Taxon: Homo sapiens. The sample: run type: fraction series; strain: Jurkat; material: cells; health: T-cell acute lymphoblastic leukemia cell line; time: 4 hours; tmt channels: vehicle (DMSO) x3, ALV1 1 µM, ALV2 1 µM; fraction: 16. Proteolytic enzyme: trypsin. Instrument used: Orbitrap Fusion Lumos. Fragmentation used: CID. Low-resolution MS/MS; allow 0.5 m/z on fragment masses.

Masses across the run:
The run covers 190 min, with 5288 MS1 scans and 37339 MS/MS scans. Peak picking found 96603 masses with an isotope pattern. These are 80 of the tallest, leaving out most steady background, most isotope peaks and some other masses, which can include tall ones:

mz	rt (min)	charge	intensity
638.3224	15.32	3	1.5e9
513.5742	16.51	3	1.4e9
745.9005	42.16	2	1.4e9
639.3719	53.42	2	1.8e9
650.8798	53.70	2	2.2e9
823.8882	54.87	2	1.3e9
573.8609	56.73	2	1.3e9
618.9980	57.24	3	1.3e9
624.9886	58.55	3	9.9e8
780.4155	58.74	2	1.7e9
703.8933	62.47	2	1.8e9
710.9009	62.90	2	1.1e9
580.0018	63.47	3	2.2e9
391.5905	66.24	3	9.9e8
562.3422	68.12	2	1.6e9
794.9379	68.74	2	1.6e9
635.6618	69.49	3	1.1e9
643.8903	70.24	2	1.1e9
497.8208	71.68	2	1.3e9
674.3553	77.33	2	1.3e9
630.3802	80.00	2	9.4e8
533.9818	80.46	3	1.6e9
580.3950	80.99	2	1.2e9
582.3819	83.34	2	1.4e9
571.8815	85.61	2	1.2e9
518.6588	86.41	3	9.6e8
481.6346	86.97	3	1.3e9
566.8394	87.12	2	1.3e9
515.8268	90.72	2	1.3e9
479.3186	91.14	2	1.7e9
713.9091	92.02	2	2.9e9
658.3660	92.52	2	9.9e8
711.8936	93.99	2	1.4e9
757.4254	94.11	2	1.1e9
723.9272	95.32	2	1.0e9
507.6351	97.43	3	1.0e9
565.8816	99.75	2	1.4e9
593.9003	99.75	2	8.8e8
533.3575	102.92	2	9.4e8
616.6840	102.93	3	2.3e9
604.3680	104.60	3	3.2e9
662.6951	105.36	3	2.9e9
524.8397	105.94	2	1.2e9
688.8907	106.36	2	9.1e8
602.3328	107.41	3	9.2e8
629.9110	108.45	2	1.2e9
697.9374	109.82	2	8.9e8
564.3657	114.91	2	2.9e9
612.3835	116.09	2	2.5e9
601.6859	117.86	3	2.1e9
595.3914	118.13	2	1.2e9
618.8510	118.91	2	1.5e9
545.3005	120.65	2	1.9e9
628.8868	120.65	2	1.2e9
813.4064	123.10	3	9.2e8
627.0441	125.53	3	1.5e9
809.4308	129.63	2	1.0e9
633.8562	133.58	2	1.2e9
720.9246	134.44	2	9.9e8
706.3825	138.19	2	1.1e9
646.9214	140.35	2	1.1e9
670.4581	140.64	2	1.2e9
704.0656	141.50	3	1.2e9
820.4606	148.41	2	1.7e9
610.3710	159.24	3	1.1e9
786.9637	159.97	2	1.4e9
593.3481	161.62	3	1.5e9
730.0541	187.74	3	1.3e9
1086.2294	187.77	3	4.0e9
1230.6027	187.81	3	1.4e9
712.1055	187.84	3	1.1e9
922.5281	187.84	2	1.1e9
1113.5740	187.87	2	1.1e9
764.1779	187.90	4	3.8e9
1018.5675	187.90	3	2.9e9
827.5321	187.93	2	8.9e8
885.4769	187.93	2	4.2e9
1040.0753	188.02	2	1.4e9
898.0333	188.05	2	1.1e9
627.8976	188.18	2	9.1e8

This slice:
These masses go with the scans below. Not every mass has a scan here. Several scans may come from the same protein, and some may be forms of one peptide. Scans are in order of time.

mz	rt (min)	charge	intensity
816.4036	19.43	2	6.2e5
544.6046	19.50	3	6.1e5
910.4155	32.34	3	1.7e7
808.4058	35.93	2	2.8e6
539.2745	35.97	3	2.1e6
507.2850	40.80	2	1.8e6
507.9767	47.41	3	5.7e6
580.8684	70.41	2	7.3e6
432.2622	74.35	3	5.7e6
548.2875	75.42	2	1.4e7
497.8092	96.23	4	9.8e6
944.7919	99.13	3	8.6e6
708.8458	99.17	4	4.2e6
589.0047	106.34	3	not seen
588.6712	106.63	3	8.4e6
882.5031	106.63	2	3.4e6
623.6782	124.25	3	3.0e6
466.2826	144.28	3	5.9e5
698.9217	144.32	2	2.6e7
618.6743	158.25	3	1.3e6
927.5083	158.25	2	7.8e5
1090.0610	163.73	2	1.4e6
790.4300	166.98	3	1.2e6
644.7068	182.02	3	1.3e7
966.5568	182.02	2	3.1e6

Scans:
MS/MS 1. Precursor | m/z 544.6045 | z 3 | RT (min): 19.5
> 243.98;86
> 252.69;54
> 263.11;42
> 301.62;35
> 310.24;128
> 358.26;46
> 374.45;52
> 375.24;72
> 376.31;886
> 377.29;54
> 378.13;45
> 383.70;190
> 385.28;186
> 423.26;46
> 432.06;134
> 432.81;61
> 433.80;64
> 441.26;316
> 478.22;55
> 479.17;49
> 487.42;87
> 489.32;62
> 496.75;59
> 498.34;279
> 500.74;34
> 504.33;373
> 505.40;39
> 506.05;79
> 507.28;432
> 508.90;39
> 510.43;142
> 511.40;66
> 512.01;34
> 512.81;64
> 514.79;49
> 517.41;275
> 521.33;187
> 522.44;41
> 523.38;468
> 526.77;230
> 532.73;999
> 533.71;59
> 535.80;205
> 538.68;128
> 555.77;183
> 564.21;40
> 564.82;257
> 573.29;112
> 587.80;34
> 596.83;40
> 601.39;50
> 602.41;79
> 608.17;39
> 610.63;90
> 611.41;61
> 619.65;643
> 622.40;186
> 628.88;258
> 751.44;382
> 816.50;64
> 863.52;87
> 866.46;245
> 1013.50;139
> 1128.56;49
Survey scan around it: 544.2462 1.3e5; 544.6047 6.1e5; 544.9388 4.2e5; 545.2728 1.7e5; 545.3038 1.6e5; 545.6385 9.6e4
ID: (+229.16)-QYTEDM(+15.99)DQK(+229.16)
Probability: 99%
Fragment annotation:
376.31  y1
619.65  y3 or b8-H2O^2
507.28  b6^2
751.44  b4
504.33  y2
441.26  y5^2
498.34  b6-H2O^2
628.88  b8^2 or y8-H2O^2
564.82  b7^2
866.46  b5
383.70  y4^2
521.33  b2
622.40  b3
555.77  b7-H2O^2
1013.50  b6
310.24  y3^2
538.68  parent-H2O^3
487.42  y2-NH3
602.41  y3-NH3
433.80  b5^2
377.29  y1 M+1
252.69  y2^2
601.39  y3-H2O
1128.56  b7
522.44  b2 M+1
505.40  y2 M+1

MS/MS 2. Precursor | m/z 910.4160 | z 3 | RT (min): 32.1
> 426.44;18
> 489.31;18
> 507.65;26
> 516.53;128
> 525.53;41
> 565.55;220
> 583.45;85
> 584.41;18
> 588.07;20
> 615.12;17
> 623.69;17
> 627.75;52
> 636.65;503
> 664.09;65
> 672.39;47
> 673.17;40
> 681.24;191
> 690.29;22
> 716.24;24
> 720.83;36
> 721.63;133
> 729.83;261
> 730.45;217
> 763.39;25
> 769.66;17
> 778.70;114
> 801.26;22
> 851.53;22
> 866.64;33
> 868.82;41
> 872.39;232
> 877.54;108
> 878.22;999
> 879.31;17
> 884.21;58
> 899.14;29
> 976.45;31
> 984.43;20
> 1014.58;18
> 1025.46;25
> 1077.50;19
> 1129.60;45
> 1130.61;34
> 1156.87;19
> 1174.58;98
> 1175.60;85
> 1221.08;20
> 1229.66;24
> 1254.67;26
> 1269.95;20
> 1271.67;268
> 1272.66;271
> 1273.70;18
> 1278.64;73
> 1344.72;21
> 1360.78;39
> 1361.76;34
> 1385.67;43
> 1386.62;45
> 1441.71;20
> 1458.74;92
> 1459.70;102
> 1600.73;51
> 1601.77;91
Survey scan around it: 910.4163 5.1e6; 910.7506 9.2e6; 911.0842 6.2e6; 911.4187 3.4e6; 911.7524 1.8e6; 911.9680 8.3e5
ID: (+229.16)-RQS(+79.97)GLYDSQNPPTVNNC(+57.02)AQDR
Probability: 80%
Fragment annotation:
878.22  parent-H3PO4^3
636.65  y11^2
1271.67  y11
729.83  b10^2 or b11-H3PO4^2
565.55  b7^2
681.24  b3 or b10-H3PO4^2
516.53  b7-H3PO4^2
778.70  b11^2
877.54  b13^2 or y7
1459.70  b10 M+1
1174.58  y10
1458.74  b10
1175.60  y10 M+1
583.45  b3-H3PO4
1600.73  y14
1129.60  b7
1386.62  y12 M+1
1385.67  y12
1360.78  b10-H3PO4
1361.76  b10-H3PO4 M+1
1130.61  b7 M+1
976.45  y8
1254.67  y11-NH3
763.39  y6
851.53  b5
1344.72  b9
1441.71  b10-NH3
588.07  y10^2
1077.50  y9
584.41  b3-H3PO4 M+1
489.31  y4
1014.58  b6

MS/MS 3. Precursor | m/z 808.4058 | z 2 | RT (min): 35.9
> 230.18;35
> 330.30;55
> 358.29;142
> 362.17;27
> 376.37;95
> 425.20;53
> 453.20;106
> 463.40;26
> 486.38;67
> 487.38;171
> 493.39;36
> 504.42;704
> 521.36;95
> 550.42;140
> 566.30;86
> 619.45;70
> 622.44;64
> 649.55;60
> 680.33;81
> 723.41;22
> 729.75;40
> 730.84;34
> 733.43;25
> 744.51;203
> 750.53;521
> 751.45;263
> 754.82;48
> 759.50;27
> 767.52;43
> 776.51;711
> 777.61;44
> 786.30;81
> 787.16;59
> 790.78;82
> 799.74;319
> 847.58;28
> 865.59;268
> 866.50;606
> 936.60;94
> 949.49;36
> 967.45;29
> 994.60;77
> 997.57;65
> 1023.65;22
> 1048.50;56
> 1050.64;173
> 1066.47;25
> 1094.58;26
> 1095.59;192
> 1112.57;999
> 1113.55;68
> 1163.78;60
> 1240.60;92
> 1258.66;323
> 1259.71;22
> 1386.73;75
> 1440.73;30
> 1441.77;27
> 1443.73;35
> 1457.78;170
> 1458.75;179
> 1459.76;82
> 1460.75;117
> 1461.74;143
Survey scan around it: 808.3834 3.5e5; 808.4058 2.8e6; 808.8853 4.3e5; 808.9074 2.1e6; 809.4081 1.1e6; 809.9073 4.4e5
Against scan 1, the neutral mass is about 15.99 Da lighter. Shared peaks include scan 1's b2, b3, b5, y1 and y2. Moved by the same mass: scan 1's b6 to 997.57, b7 to 1112.57.
ID: (+229.16)-QYTEDMDQK(+229.16)
Probability: 99%
Fragment annotation:
1112.57  b7
504.42  y2
866.50  b5
750.53  y4
1258.66  y8
799.74  parent-H2O^2
865.59  y5
1095.59  y7
487.38  y2-NH3
358.29  b1
521.36  b2
376.37  y1
1240.60  b8
994.60  y6
619.45  y3
1113.55  b7 M+1
486.38  y2-H2O
997.57  b6
622.44  b3
330.30  a1
493.39  a2
847.58  y5-H2O
1094.58  b7-H2O
1259.71  y8 M+1
723.41  a4

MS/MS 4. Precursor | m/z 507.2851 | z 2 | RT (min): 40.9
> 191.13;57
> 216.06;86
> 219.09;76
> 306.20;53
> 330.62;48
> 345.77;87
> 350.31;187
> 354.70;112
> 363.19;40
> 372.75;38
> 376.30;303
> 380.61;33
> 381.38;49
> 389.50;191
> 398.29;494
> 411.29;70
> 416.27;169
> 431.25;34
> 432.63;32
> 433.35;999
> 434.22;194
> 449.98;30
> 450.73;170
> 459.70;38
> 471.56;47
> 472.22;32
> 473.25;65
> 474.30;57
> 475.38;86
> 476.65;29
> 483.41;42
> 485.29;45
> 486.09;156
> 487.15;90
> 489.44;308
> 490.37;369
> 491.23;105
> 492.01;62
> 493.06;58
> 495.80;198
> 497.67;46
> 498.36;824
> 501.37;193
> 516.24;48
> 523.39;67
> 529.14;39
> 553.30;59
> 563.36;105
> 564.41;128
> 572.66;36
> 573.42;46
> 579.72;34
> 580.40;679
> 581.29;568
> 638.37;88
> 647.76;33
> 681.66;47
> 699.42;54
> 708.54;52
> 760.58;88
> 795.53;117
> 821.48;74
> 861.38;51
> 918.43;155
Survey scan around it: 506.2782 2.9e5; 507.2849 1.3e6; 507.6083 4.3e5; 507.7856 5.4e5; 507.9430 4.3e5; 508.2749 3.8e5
ID: AFSQFGK(+229.16)
Probability: 99%
Fragment annotation:
433.35  y2
498.36  parent-H2O^2
580.40  y3
398.29  y5^2
376.30  y1
389.50  y5-H2O^2
416.27  b4-H2O or y2-NH3
795.53  y5
354.70  y4^2
563.36  y3-NH3 or b5-H2O
638.37  b6
219.09  b2
553.30  a5
191.13  a2
306.20  b3
708.54  y4

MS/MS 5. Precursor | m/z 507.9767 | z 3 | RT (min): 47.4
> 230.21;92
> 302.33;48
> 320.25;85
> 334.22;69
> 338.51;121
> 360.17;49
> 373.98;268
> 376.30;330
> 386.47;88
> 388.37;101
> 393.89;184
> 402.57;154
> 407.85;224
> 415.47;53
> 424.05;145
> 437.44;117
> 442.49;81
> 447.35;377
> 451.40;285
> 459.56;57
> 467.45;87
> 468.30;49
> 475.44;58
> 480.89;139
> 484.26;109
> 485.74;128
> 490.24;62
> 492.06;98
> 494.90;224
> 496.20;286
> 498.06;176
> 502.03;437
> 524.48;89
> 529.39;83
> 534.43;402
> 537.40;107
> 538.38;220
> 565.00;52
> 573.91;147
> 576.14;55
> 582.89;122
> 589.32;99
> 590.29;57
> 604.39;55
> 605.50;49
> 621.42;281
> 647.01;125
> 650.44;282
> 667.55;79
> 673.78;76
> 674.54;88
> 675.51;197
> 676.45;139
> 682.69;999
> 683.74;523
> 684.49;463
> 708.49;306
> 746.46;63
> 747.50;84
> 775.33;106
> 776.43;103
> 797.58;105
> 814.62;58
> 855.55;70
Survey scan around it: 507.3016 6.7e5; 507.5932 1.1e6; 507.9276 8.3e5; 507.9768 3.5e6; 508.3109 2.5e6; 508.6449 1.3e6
ID: (+229.16)-RPALFSSSAK(+229.16)
Probability: 99%
Fragment annotation:
502.03  parent-H2O^3
534.43  y3
447.35  y2
376.30  y1
708.49  y5
451.40  b6^2
650.44  b4-NH3
621.42  y4
494.90  b7^2
407.85  b5^2
538.38  b8^2
573.91  b9^2
537.40  b3-NH3
529.39  b8-H2O^2
442.49  b6-H2O^2
667.55  b4
855.55  y6
334.22  b4^2
814.62  b5
604.39  y4-NH3
565.00  b9-H2O^2

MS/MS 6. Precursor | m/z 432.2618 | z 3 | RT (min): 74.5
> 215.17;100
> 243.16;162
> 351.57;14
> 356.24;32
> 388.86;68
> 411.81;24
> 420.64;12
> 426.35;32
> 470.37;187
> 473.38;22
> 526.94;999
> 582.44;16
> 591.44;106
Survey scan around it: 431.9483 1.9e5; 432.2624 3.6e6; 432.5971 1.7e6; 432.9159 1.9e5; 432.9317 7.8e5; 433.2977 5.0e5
ID: LELYFRPK(+229.16)
Probability: 99%
Fragment annotation:
526.94  y6^2
470.37  y5^2
243.16  b2
591.44  y7^2
215.17  a2
388.86  y4^2
426.35  parent-H2O^3
356.24  b3
411.81  b6^2
473.38  y2

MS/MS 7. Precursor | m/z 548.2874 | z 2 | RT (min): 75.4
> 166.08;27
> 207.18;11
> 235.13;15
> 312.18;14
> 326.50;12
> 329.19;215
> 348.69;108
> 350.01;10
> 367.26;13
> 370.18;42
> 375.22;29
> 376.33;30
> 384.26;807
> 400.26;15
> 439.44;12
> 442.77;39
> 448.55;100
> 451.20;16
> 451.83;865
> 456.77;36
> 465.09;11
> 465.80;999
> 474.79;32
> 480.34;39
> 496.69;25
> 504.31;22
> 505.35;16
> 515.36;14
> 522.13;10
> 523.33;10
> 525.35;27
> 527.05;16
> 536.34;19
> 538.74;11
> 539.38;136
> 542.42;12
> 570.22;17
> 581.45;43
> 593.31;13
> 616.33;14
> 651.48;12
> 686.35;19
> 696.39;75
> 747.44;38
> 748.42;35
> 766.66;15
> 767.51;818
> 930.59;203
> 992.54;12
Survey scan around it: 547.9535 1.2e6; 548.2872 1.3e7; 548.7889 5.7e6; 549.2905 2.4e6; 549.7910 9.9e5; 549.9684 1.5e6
ID: (+229.16)-HLTDAYF
Probability: 99%
Fragment annotation:
465.80  b6^2
767.51  b5
384.26  b5^2
329.19  y2
930.59  b6
539.38  parent-H2O^2
348.69  b4^2
696.39  b4
581.45  b3
480.34  b2
166.08  y1
400.26  y3

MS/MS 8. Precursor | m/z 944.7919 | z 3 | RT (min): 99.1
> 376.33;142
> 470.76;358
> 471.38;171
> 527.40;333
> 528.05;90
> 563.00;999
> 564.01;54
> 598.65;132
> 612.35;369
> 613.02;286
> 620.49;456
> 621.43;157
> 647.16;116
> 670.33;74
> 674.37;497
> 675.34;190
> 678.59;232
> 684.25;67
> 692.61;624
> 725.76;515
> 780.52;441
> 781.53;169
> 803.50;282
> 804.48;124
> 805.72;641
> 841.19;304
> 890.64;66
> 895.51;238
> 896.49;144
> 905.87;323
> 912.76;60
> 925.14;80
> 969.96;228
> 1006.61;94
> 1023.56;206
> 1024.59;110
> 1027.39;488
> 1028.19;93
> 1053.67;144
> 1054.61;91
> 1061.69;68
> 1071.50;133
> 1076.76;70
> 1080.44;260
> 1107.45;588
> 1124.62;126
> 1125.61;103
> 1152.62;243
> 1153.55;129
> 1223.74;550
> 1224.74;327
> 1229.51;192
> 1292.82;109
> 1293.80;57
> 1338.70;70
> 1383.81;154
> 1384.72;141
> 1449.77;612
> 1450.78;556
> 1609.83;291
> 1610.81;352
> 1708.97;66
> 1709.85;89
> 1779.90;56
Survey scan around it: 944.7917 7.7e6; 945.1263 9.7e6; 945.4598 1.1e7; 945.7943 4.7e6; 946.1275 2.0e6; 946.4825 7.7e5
ID: (+229.16)-TEVDEHLAVC(+57.02)PEAEQDC(+57.02)PFK(+229.16)
Probability: 99%
Fragment annotation:
563.00  b8^2
805.72  b12^2 or y11^2
692.61  b10^2
1449.77  y10
1107.45  b17^2
1450.78  y10 M+1
1223.74  b9 or y8
725.76  y10^2
674.37  b4
1027.39  b16^2
620.49  y3
780.52  y4
612.35  y8^2 or b9^2
470.76  b6^2
527.40  b7^2
905.87  b14^2
841.19  b13^2
1609.83  y11 or b12
803.50  b5
1080.44  y16^2
1152.62  y7
895.51  y5
1023.56  y6
1229.51  b19^2
675.34  b4 M+1
781.53  y4 M+1
621.43  y3 M+1
1383.81  b10
1053.67  b7
896.49  y5 M+1
376.33  y1
1384.72  b10 M+1
1153.55  y7 M+1
1124.62  b8
804.48  b5 M+1
1024.59  y6 M+1
1125.61  b8 M+1
1006.61  y6-NH3 or y15-H2O^2
1054.61  b7 M+1
890.64  y13^2
1708.97  y12
1779.90  y13

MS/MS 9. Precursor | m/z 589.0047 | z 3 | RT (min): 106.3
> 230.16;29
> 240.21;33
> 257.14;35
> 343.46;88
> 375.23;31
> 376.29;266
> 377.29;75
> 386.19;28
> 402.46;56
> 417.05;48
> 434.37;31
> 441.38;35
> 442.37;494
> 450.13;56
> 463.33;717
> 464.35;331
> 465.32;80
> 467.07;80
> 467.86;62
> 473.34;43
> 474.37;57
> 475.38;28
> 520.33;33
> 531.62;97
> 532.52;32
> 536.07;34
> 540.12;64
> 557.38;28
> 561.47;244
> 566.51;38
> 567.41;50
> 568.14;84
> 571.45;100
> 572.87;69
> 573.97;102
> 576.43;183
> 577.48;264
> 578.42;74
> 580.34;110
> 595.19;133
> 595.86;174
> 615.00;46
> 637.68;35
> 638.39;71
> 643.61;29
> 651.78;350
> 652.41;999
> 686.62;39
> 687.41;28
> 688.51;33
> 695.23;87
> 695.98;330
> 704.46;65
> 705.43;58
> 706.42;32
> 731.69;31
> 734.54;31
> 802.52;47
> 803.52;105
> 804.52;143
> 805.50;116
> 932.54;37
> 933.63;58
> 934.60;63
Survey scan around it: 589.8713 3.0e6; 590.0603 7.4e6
ID: (+229.16)-EITMVEQQISK(+229.16) selected as M+1
Probability: 85%
Close rivals: (+229.16)-EITMVEQQ(+0.98)ISK(+229.16) (confidence 15%)
Fragment annotation under the best match:
463.33  y2
651.78  b9^2
376.29  y1
576.43  y3
595.19  b8^2
803.52  b5
695.23  b10^2
467.07  b6^2
377.29  y1 M+1
932.54  b6

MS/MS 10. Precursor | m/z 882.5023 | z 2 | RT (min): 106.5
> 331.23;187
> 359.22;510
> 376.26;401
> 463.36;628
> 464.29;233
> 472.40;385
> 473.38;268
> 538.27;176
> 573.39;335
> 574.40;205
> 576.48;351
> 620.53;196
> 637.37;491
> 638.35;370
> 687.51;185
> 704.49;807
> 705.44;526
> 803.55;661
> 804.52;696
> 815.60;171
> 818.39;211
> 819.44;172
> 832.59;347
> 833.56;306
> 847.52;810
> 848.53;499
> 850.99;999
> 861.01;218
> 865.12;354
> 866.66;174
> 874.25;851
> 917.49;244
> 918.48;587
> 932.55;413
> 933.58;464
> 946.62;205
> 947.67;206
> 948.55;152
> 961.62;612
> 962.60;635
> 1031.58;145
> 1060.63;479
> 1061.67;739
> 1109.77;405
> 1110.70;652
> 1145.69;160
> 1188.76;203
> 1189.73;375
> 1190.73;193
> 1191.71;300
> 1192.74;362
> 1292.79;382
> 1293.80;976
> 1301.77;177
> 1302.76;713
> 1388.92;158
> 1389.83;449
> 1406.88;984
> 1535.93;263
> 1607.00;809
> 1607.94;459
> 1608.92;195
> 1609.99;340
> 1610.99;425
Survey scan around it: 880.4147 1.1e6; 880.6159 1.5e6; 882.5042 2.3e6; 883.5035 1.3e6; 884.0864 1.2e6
ID: (+229.16)-EITMVEQQISK(+229.16)
Probability: 99%
Fragment annotation:
704.49  y4 or b4
803.55  b5
463.36  y2
961.62  y6
359.22  b1
1060.63  y7
932.55  b6
376.26  y1
472.40  b2
1292.79  y9
576.48  y3
832.59  y5
573.39  b3
1191.71  y8
464.29  y2 M+1
1188.76  b8
331.23  a1
687.51  y4-NH3
1301.77  b9
815.60  y5-NH3
1388.92  b10 or y10-NH3

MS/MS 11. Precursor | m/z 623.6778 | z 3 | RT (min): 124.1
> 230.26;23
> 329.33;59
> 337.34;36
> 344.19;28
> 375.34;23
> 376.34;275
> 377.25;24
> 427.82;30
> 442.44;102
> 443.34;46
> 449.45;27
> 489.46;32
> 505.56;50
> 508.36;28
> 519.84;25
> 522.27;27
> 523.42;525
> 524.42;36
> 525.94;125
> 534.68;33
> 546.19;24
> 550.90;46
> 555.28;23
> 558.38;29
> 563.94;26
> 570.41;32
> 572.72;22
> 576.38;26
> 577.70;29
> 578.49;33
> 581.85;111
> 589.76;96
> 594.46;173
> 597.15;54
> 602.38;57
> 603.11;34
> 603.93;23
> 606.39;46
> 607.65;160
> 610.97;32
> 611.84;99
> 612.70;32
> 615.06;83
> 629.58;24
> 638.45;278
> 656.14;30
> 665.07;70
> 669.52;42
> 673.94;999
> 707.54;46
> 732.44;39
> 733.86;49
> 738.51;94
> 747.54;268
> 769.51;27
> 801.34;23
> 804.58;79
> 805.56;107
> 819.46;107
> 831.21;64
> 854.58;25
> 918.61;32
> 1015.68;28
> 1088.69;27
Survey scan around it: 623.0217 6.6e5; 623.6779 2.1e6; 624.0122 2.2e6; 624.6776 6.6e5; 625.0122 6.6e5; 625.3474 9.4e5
ID: (+229.16)-DVNSSSPVM(+15.99)LAFK(+229.16)
Probability: 99%
Fragment annotation:
673.94  b11^2
523.42  y2
638.45  b10^2
376.34  y1
747.54  b12^2
594.46  y3
525.94  y7^2
581.85  b9^2
819.46  b6
738.51  b12-H2O^2
707.54  y4
732.44  b5
524.42  y2 M+1
558.38  b3
1015.68  b8
576.38  y3-H2O
854.58  y5
377.25  y1 M+1

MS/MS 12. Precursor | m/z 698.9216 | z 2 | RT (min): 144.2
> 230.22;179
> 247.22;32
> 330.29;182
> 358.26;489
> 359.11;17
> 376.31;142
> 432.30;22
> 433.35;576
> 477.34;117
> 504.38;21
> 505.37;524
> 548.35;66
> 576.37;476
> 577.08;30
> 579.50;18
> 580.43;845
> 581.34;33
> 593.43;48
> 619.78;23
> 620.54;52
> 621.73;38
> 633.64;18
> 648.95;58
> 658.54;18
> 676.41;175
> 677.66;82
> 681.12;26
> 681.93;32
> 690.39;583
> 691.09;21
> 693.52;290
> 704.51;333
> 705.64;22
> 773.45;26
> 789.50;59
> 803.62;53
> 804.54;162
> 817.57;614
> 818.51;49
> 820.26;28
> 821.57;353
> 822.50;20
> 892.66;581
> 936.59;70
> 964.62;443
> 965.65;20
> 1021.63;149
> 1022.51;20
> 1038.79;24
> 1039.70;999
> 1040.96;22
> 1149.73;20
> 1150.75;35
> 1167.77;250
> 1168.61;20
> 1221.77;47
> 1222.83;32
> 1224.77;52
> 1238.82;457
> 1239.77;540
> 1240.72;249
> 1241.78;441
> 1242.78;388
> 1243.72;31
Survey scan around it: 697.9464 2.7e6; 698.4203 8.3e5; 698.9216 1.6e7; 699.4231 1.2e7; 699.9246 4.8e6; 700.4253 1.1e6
ID: (+229.16)-QFAQLFGK(+229.16)
Probability: 99%
Fragment annotation:
1039.70  y7
580.43  y3
817.57  b5
690.39  parent-H2O^2
892.66  y6
433.35  y2
505.37  b2
358.26  b1
576.37  b3
964.62  b6
821.57  y5
704.51  b4
693.52  y4
330.29  a1
676.41  y4-NH3 or a4
804.54  y5-NH3
1021.63  b7
376.31  y1
477.34  a2
936.59  a6
548.35  a3
789.50  a5
803.62  y5-H2O
818.51  b5 M+1
581.34  y3 M+1
705.64  b4 M+1
965.65  b6 M+1
1022.51  b7 M+1
822.50  y5 M+1
359.11  b1 M+1

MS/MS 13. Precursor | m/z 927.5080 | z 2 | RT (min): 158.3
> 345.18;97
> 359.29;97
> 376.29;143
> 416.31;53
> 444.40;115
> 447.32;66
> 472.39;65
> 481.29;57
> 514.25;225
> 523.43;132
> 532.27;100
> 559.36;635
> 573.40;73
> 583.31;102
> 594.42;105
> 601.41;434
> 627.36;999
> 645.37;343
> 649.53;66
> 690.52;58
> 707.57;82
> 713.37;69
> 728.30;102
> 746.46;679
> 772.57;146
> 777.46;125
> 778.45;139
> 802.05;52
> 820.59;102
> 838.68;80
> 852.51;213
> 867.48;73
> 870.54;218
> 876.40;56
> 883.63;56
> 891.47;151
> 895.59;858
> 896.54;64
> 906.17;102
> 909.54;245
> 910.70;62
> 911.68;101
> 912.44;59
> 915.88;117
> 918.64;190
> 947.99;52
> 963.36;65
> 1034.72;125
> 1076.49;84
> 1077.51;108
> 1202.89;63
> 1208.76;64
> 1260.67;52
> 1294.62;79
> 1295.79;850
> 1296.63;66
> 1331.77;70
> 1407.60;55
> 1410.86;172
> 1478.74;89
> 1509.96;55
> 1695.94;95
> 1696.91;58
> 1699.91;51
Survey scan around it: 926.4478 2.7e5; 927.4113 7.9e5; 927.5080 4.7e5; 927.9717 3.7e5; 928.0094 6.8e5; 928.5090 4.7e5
Relative to scan 11, this peptide measures about 15.01 Da lighter. Shared peaks include scan 11's y1, y2, y3 and y4.
ID: (+229.16)-DVN(+0.98)SSSPVMLAFK(+229.16)
Probability: 98%
Fragment annotation:
1295.79  y10
746.46  y12-H2O^2
559.36  b3
918.64  parent-H2O^2
1410.86  y11
376.29  y1
523.43  y2
1034.72  y7
444.40  b2
594.42  y3
820.59  y5-H2O or b6
345.18  b1
359.29  y1-NH3
1478.74  b12
707.57  y4
838.68  y5
1331.77  b11
1296.63  y10 M+1
1208.76  y9
690.52  y4-NH3
1509.96  y12
416.31  a2
1260.67  b10

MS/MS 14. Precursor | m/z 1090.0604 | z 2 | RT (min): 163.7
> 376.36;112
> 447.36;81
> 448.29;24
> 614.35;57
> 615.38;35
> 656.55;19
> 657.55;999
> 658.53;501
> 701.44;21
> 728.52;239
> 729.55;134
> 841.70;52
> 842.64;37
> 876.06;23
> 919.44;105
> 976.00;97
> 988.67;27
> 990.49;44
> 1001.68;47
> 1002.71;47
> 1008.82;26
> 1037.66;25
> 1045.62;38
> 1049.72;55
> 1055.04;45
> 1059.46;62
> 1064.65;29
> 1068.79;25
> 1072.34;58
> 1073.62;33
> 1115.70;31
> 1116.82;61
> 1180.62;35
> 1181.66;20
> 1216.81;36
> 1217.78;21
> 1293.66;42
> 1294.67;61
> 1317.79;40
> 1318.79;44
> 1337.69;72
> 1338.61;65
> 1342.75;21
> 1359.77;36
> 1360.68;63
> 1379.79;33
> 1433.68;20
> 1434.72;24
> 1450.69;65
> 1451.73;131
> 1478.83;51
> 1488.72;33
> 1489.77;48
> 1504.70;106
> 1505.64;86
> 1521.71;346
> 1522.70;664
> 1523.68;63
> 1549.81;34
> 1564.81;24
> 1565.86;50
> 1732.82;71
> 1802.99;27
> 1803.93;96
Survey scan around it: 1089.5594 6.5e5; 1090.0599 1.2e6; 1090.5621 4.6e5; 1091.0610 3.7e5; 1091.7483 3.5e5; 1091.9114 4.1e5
ID: (+42.01)-MK(+229.16)PANM(+15.99)NDWM(+15.99)PIAK(+229.16)
Probability: 30%
Close rivals: (+42.01)-M(+15.99)K(+229.16)PANMNDWM(+15.99)PIAK(+229.16) (confidence 5%)
Fragment annotation under the best match:
657.55  y4
1522.70  b10
658.53  y4 M+1
376.36  y1
1504.70  b10-H2O
1803.93  b13
1505.64  b10-H2O M+1
447.36  y2
1732.82  b12
1523.68  b10 M+1
990.49  y6
448.29  y2 M+1

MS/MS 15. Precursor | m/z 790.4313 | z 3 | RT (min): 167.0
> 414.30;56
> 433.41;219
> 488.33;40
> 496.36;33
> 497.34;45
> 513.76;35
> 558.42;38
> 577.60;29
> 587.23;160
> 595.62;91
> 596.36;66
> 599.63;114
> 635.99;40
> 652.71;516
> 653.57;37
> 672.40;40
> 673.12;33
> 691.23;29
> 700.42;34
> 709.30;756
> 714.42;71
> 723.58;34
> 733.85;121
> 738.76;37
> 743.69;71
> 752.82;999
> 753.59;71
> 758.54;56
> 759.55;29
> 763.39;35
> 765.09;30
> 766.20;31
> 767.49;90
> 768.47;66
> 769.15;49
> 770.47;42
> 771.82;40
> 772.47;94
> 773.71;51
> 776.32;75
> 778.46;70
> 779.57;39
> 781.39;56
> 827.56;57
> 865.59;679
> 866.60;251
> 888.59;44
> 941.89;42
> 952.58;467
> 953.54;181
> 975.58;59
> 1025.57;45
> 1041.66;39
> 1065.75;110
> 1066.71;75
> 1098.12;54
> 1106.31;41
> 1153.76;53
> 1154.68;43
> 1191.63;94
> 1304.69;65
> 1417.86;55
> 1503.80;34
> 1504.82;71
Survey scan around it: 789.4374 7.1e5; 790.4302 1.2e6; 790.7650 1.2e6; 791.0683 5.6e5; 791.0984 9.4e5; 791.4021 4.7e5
ID: (+229.16)-ALEESESSQ(+0.98)LISPPLAQAIR
Probability: 95%
Fragment annotation:
752.82  b12^2
709.30  b11^2
865.59  y8
652.71  b10^2
952.58  y9
866.60  y8 M+1
433.41  y8^2
953.54  y9 M+1
1065.75  y10
1191.63  b9
1066.71  y10 M+1
1504.82  b12
1304.69  b10
975.58  b7
414.30  b2
1417.86  b11
1098.12  b19^2
888.59  b6
672.40  b4
1041.66  b18^2
558.42  y5
700.42  b11-H2O^2

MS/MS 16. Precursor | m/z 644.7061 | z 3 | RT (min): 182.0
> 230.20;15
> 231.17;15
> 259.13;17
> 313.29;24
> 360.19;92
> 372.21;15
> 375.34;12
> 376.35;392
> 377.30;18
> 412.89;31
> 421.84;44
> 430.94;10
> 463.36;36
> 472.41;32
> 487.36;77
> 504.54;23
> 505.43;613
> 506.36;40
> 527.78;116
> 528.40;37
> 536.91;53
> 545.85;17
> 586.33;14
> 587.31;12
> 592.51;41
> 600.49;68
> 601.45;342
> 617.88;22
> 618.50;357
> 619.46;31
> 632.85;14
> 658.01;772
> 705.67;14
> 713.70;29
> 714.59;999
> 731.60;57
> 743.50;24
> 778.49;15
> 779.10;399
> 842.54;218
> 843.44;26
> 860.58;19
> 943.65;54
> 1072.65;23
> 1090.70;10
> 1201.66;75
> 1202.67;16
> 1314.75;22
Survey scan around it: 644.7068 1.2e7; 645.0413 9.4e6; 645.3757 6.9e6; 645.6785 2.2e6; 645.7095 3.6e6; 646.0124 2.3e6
ID: (+229.16)-NLANTVTEEILEK(+229.16)
Probability: 99%
Fragment annotation:
714.59  b11^2
658.01  b10^2
505.43  y2
779.10  b12^2
376.35  y1
618.50  y3
601.45  b9^2
842.54  b6
527.78  b8-H2O^2
487.36  y2-H2O
1201.66  b9
600.49  y3-H2O
731.60  y4
943.65  b7
421.84  b6^2
592.51  b9-H2O^2
506.36  y2 M+1
528.40  b3
463.36  b7-H2O^2
472.41  b7^2
619.46  y3 M+1
412.89  b6-H2O^2
713.70  y4-H2O
843.44  b6 M+1
743.50  b5
1072.65  b8
1314.75  b10
860.58  y5
377.30  y1 M+1
1202.67  b9 M+1
1090.70  y7

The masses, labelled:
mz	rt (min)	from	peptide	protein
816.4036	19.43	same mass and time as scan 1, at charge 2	(+229.16)-QYTEDM(+15.99)DQK(+229.16)	MIOS
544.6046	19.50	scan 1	(+229.16)-QYTEDM(+15.99)DQK(+229.16)	MIOS
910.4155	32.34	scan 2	(+229.16)-RQS(+79.97)GLYDSQNPPTVNNC(+57.02)AQDR (uncertain)	FNBP1, if the peptide is right
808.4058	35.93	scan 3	(+229.16)-QYTEDMDQK(+229.16)	MIOS
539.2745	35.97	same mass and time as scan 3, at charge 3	(+229.16)-QYTEDMDQK(+229.16)	MIOS
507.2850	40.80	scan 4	AFSQFGK(+229.16)	SYNCRIP
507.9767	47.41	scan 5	(+229.16)-RPALFSSSAK(+229.16)	GTF3C5
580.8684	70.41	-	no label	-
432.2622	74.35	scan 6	LELYFRPK(+229.16)	GTF3C5
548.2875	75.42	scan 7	(+229.16)-HLTDAYF	RPL6
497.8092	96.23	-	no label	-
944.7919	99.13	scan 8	(+229.16)-TEVDEHLAVC(+57.02)PEAEQDC(+57.02)PFK(+229.16)	TRAF5
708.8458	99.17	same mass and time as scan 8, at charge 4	(+229.16)-TEVDEHLAVC(+57.02)PEAEQDC(+57.02)PFK(+229.16)	TRAF5
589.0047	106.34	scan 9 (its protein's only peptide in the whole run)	(+229.16)-EITMVEQQISK(+229.16) selected as M+1	NCOR2 (rests on one peptide)
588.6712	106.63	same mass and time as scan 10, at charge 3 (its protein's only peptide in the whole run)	(+229.16)-EITMVEQQISK(+229.16)	NCOR2 (rests on one peptide)
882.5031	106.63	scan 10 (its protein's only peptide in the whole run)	(+229.16)-EITMVEQQISK(+229.16)	NCOR2 (rests on one peptide)
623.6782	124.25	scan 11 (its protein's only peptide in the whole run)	(+229.16)-DVNSSSPVM(+15.99)LAFK(+229.16)	TSNAX (rests on one peptide)
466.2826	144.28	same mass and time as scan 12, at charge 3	(+229.16)-QFAQLFGK(+229.16)	TRAF5
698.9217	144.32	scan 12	(+229.16)-QFAQLFGK(+229.16)	TRAF5
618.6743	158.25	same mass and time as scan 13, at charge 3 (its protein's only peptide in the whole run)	(+229.16)-DVN(+0.98)SSSPVMLAFK(+229.16)	TSNAX (rests on one peptide)
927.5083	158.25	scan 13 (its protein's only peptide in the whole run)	(+229.16)-DVN(+0.98)SSSPVMLAFK(+229.16)	TSNAX (rests on one peptide)
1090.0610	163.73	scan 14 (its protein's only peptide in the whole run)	(+42.01)-MK(+229.16)PANM(+15.99)NDWM(+15.99)PIAK(+229.16) (only a guess)	SNRNP35, if the peptide is right (rests on one peptide)
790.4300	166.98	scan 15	(+229.16)-ALEESESSQ(+0.98)LISPPLAQAIR	TMPO
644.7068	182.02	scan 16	(+229.16)-NLANTVTEEILEK(+229.16)	SYNCRIP
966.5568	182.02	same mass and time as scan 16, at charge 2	(+229.16)-NLANTVTEEILEK(+229.16)	SYNCRIP

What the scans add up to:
- Scans 4 and 16: 2 peptides of Heterogeneous nuclear ribonucleoprotein Q (SYNCRIP, O60506). These scans cover residues 344-363 of its 623 residues.
- Scans 5 and 6: 2 peptides of General transcription factor 3C polypeptide 5 (GTF3C5, Q9Y5Q8). These scans cover residues 60-67 and 463-472 of its 519 residues.
- Scans 8 and 12: 2 peptides of TNF receptor-associated factor 5 (TRAF5, O00463). These scans cover residues 206-225 and 294-301 of its 557 residues.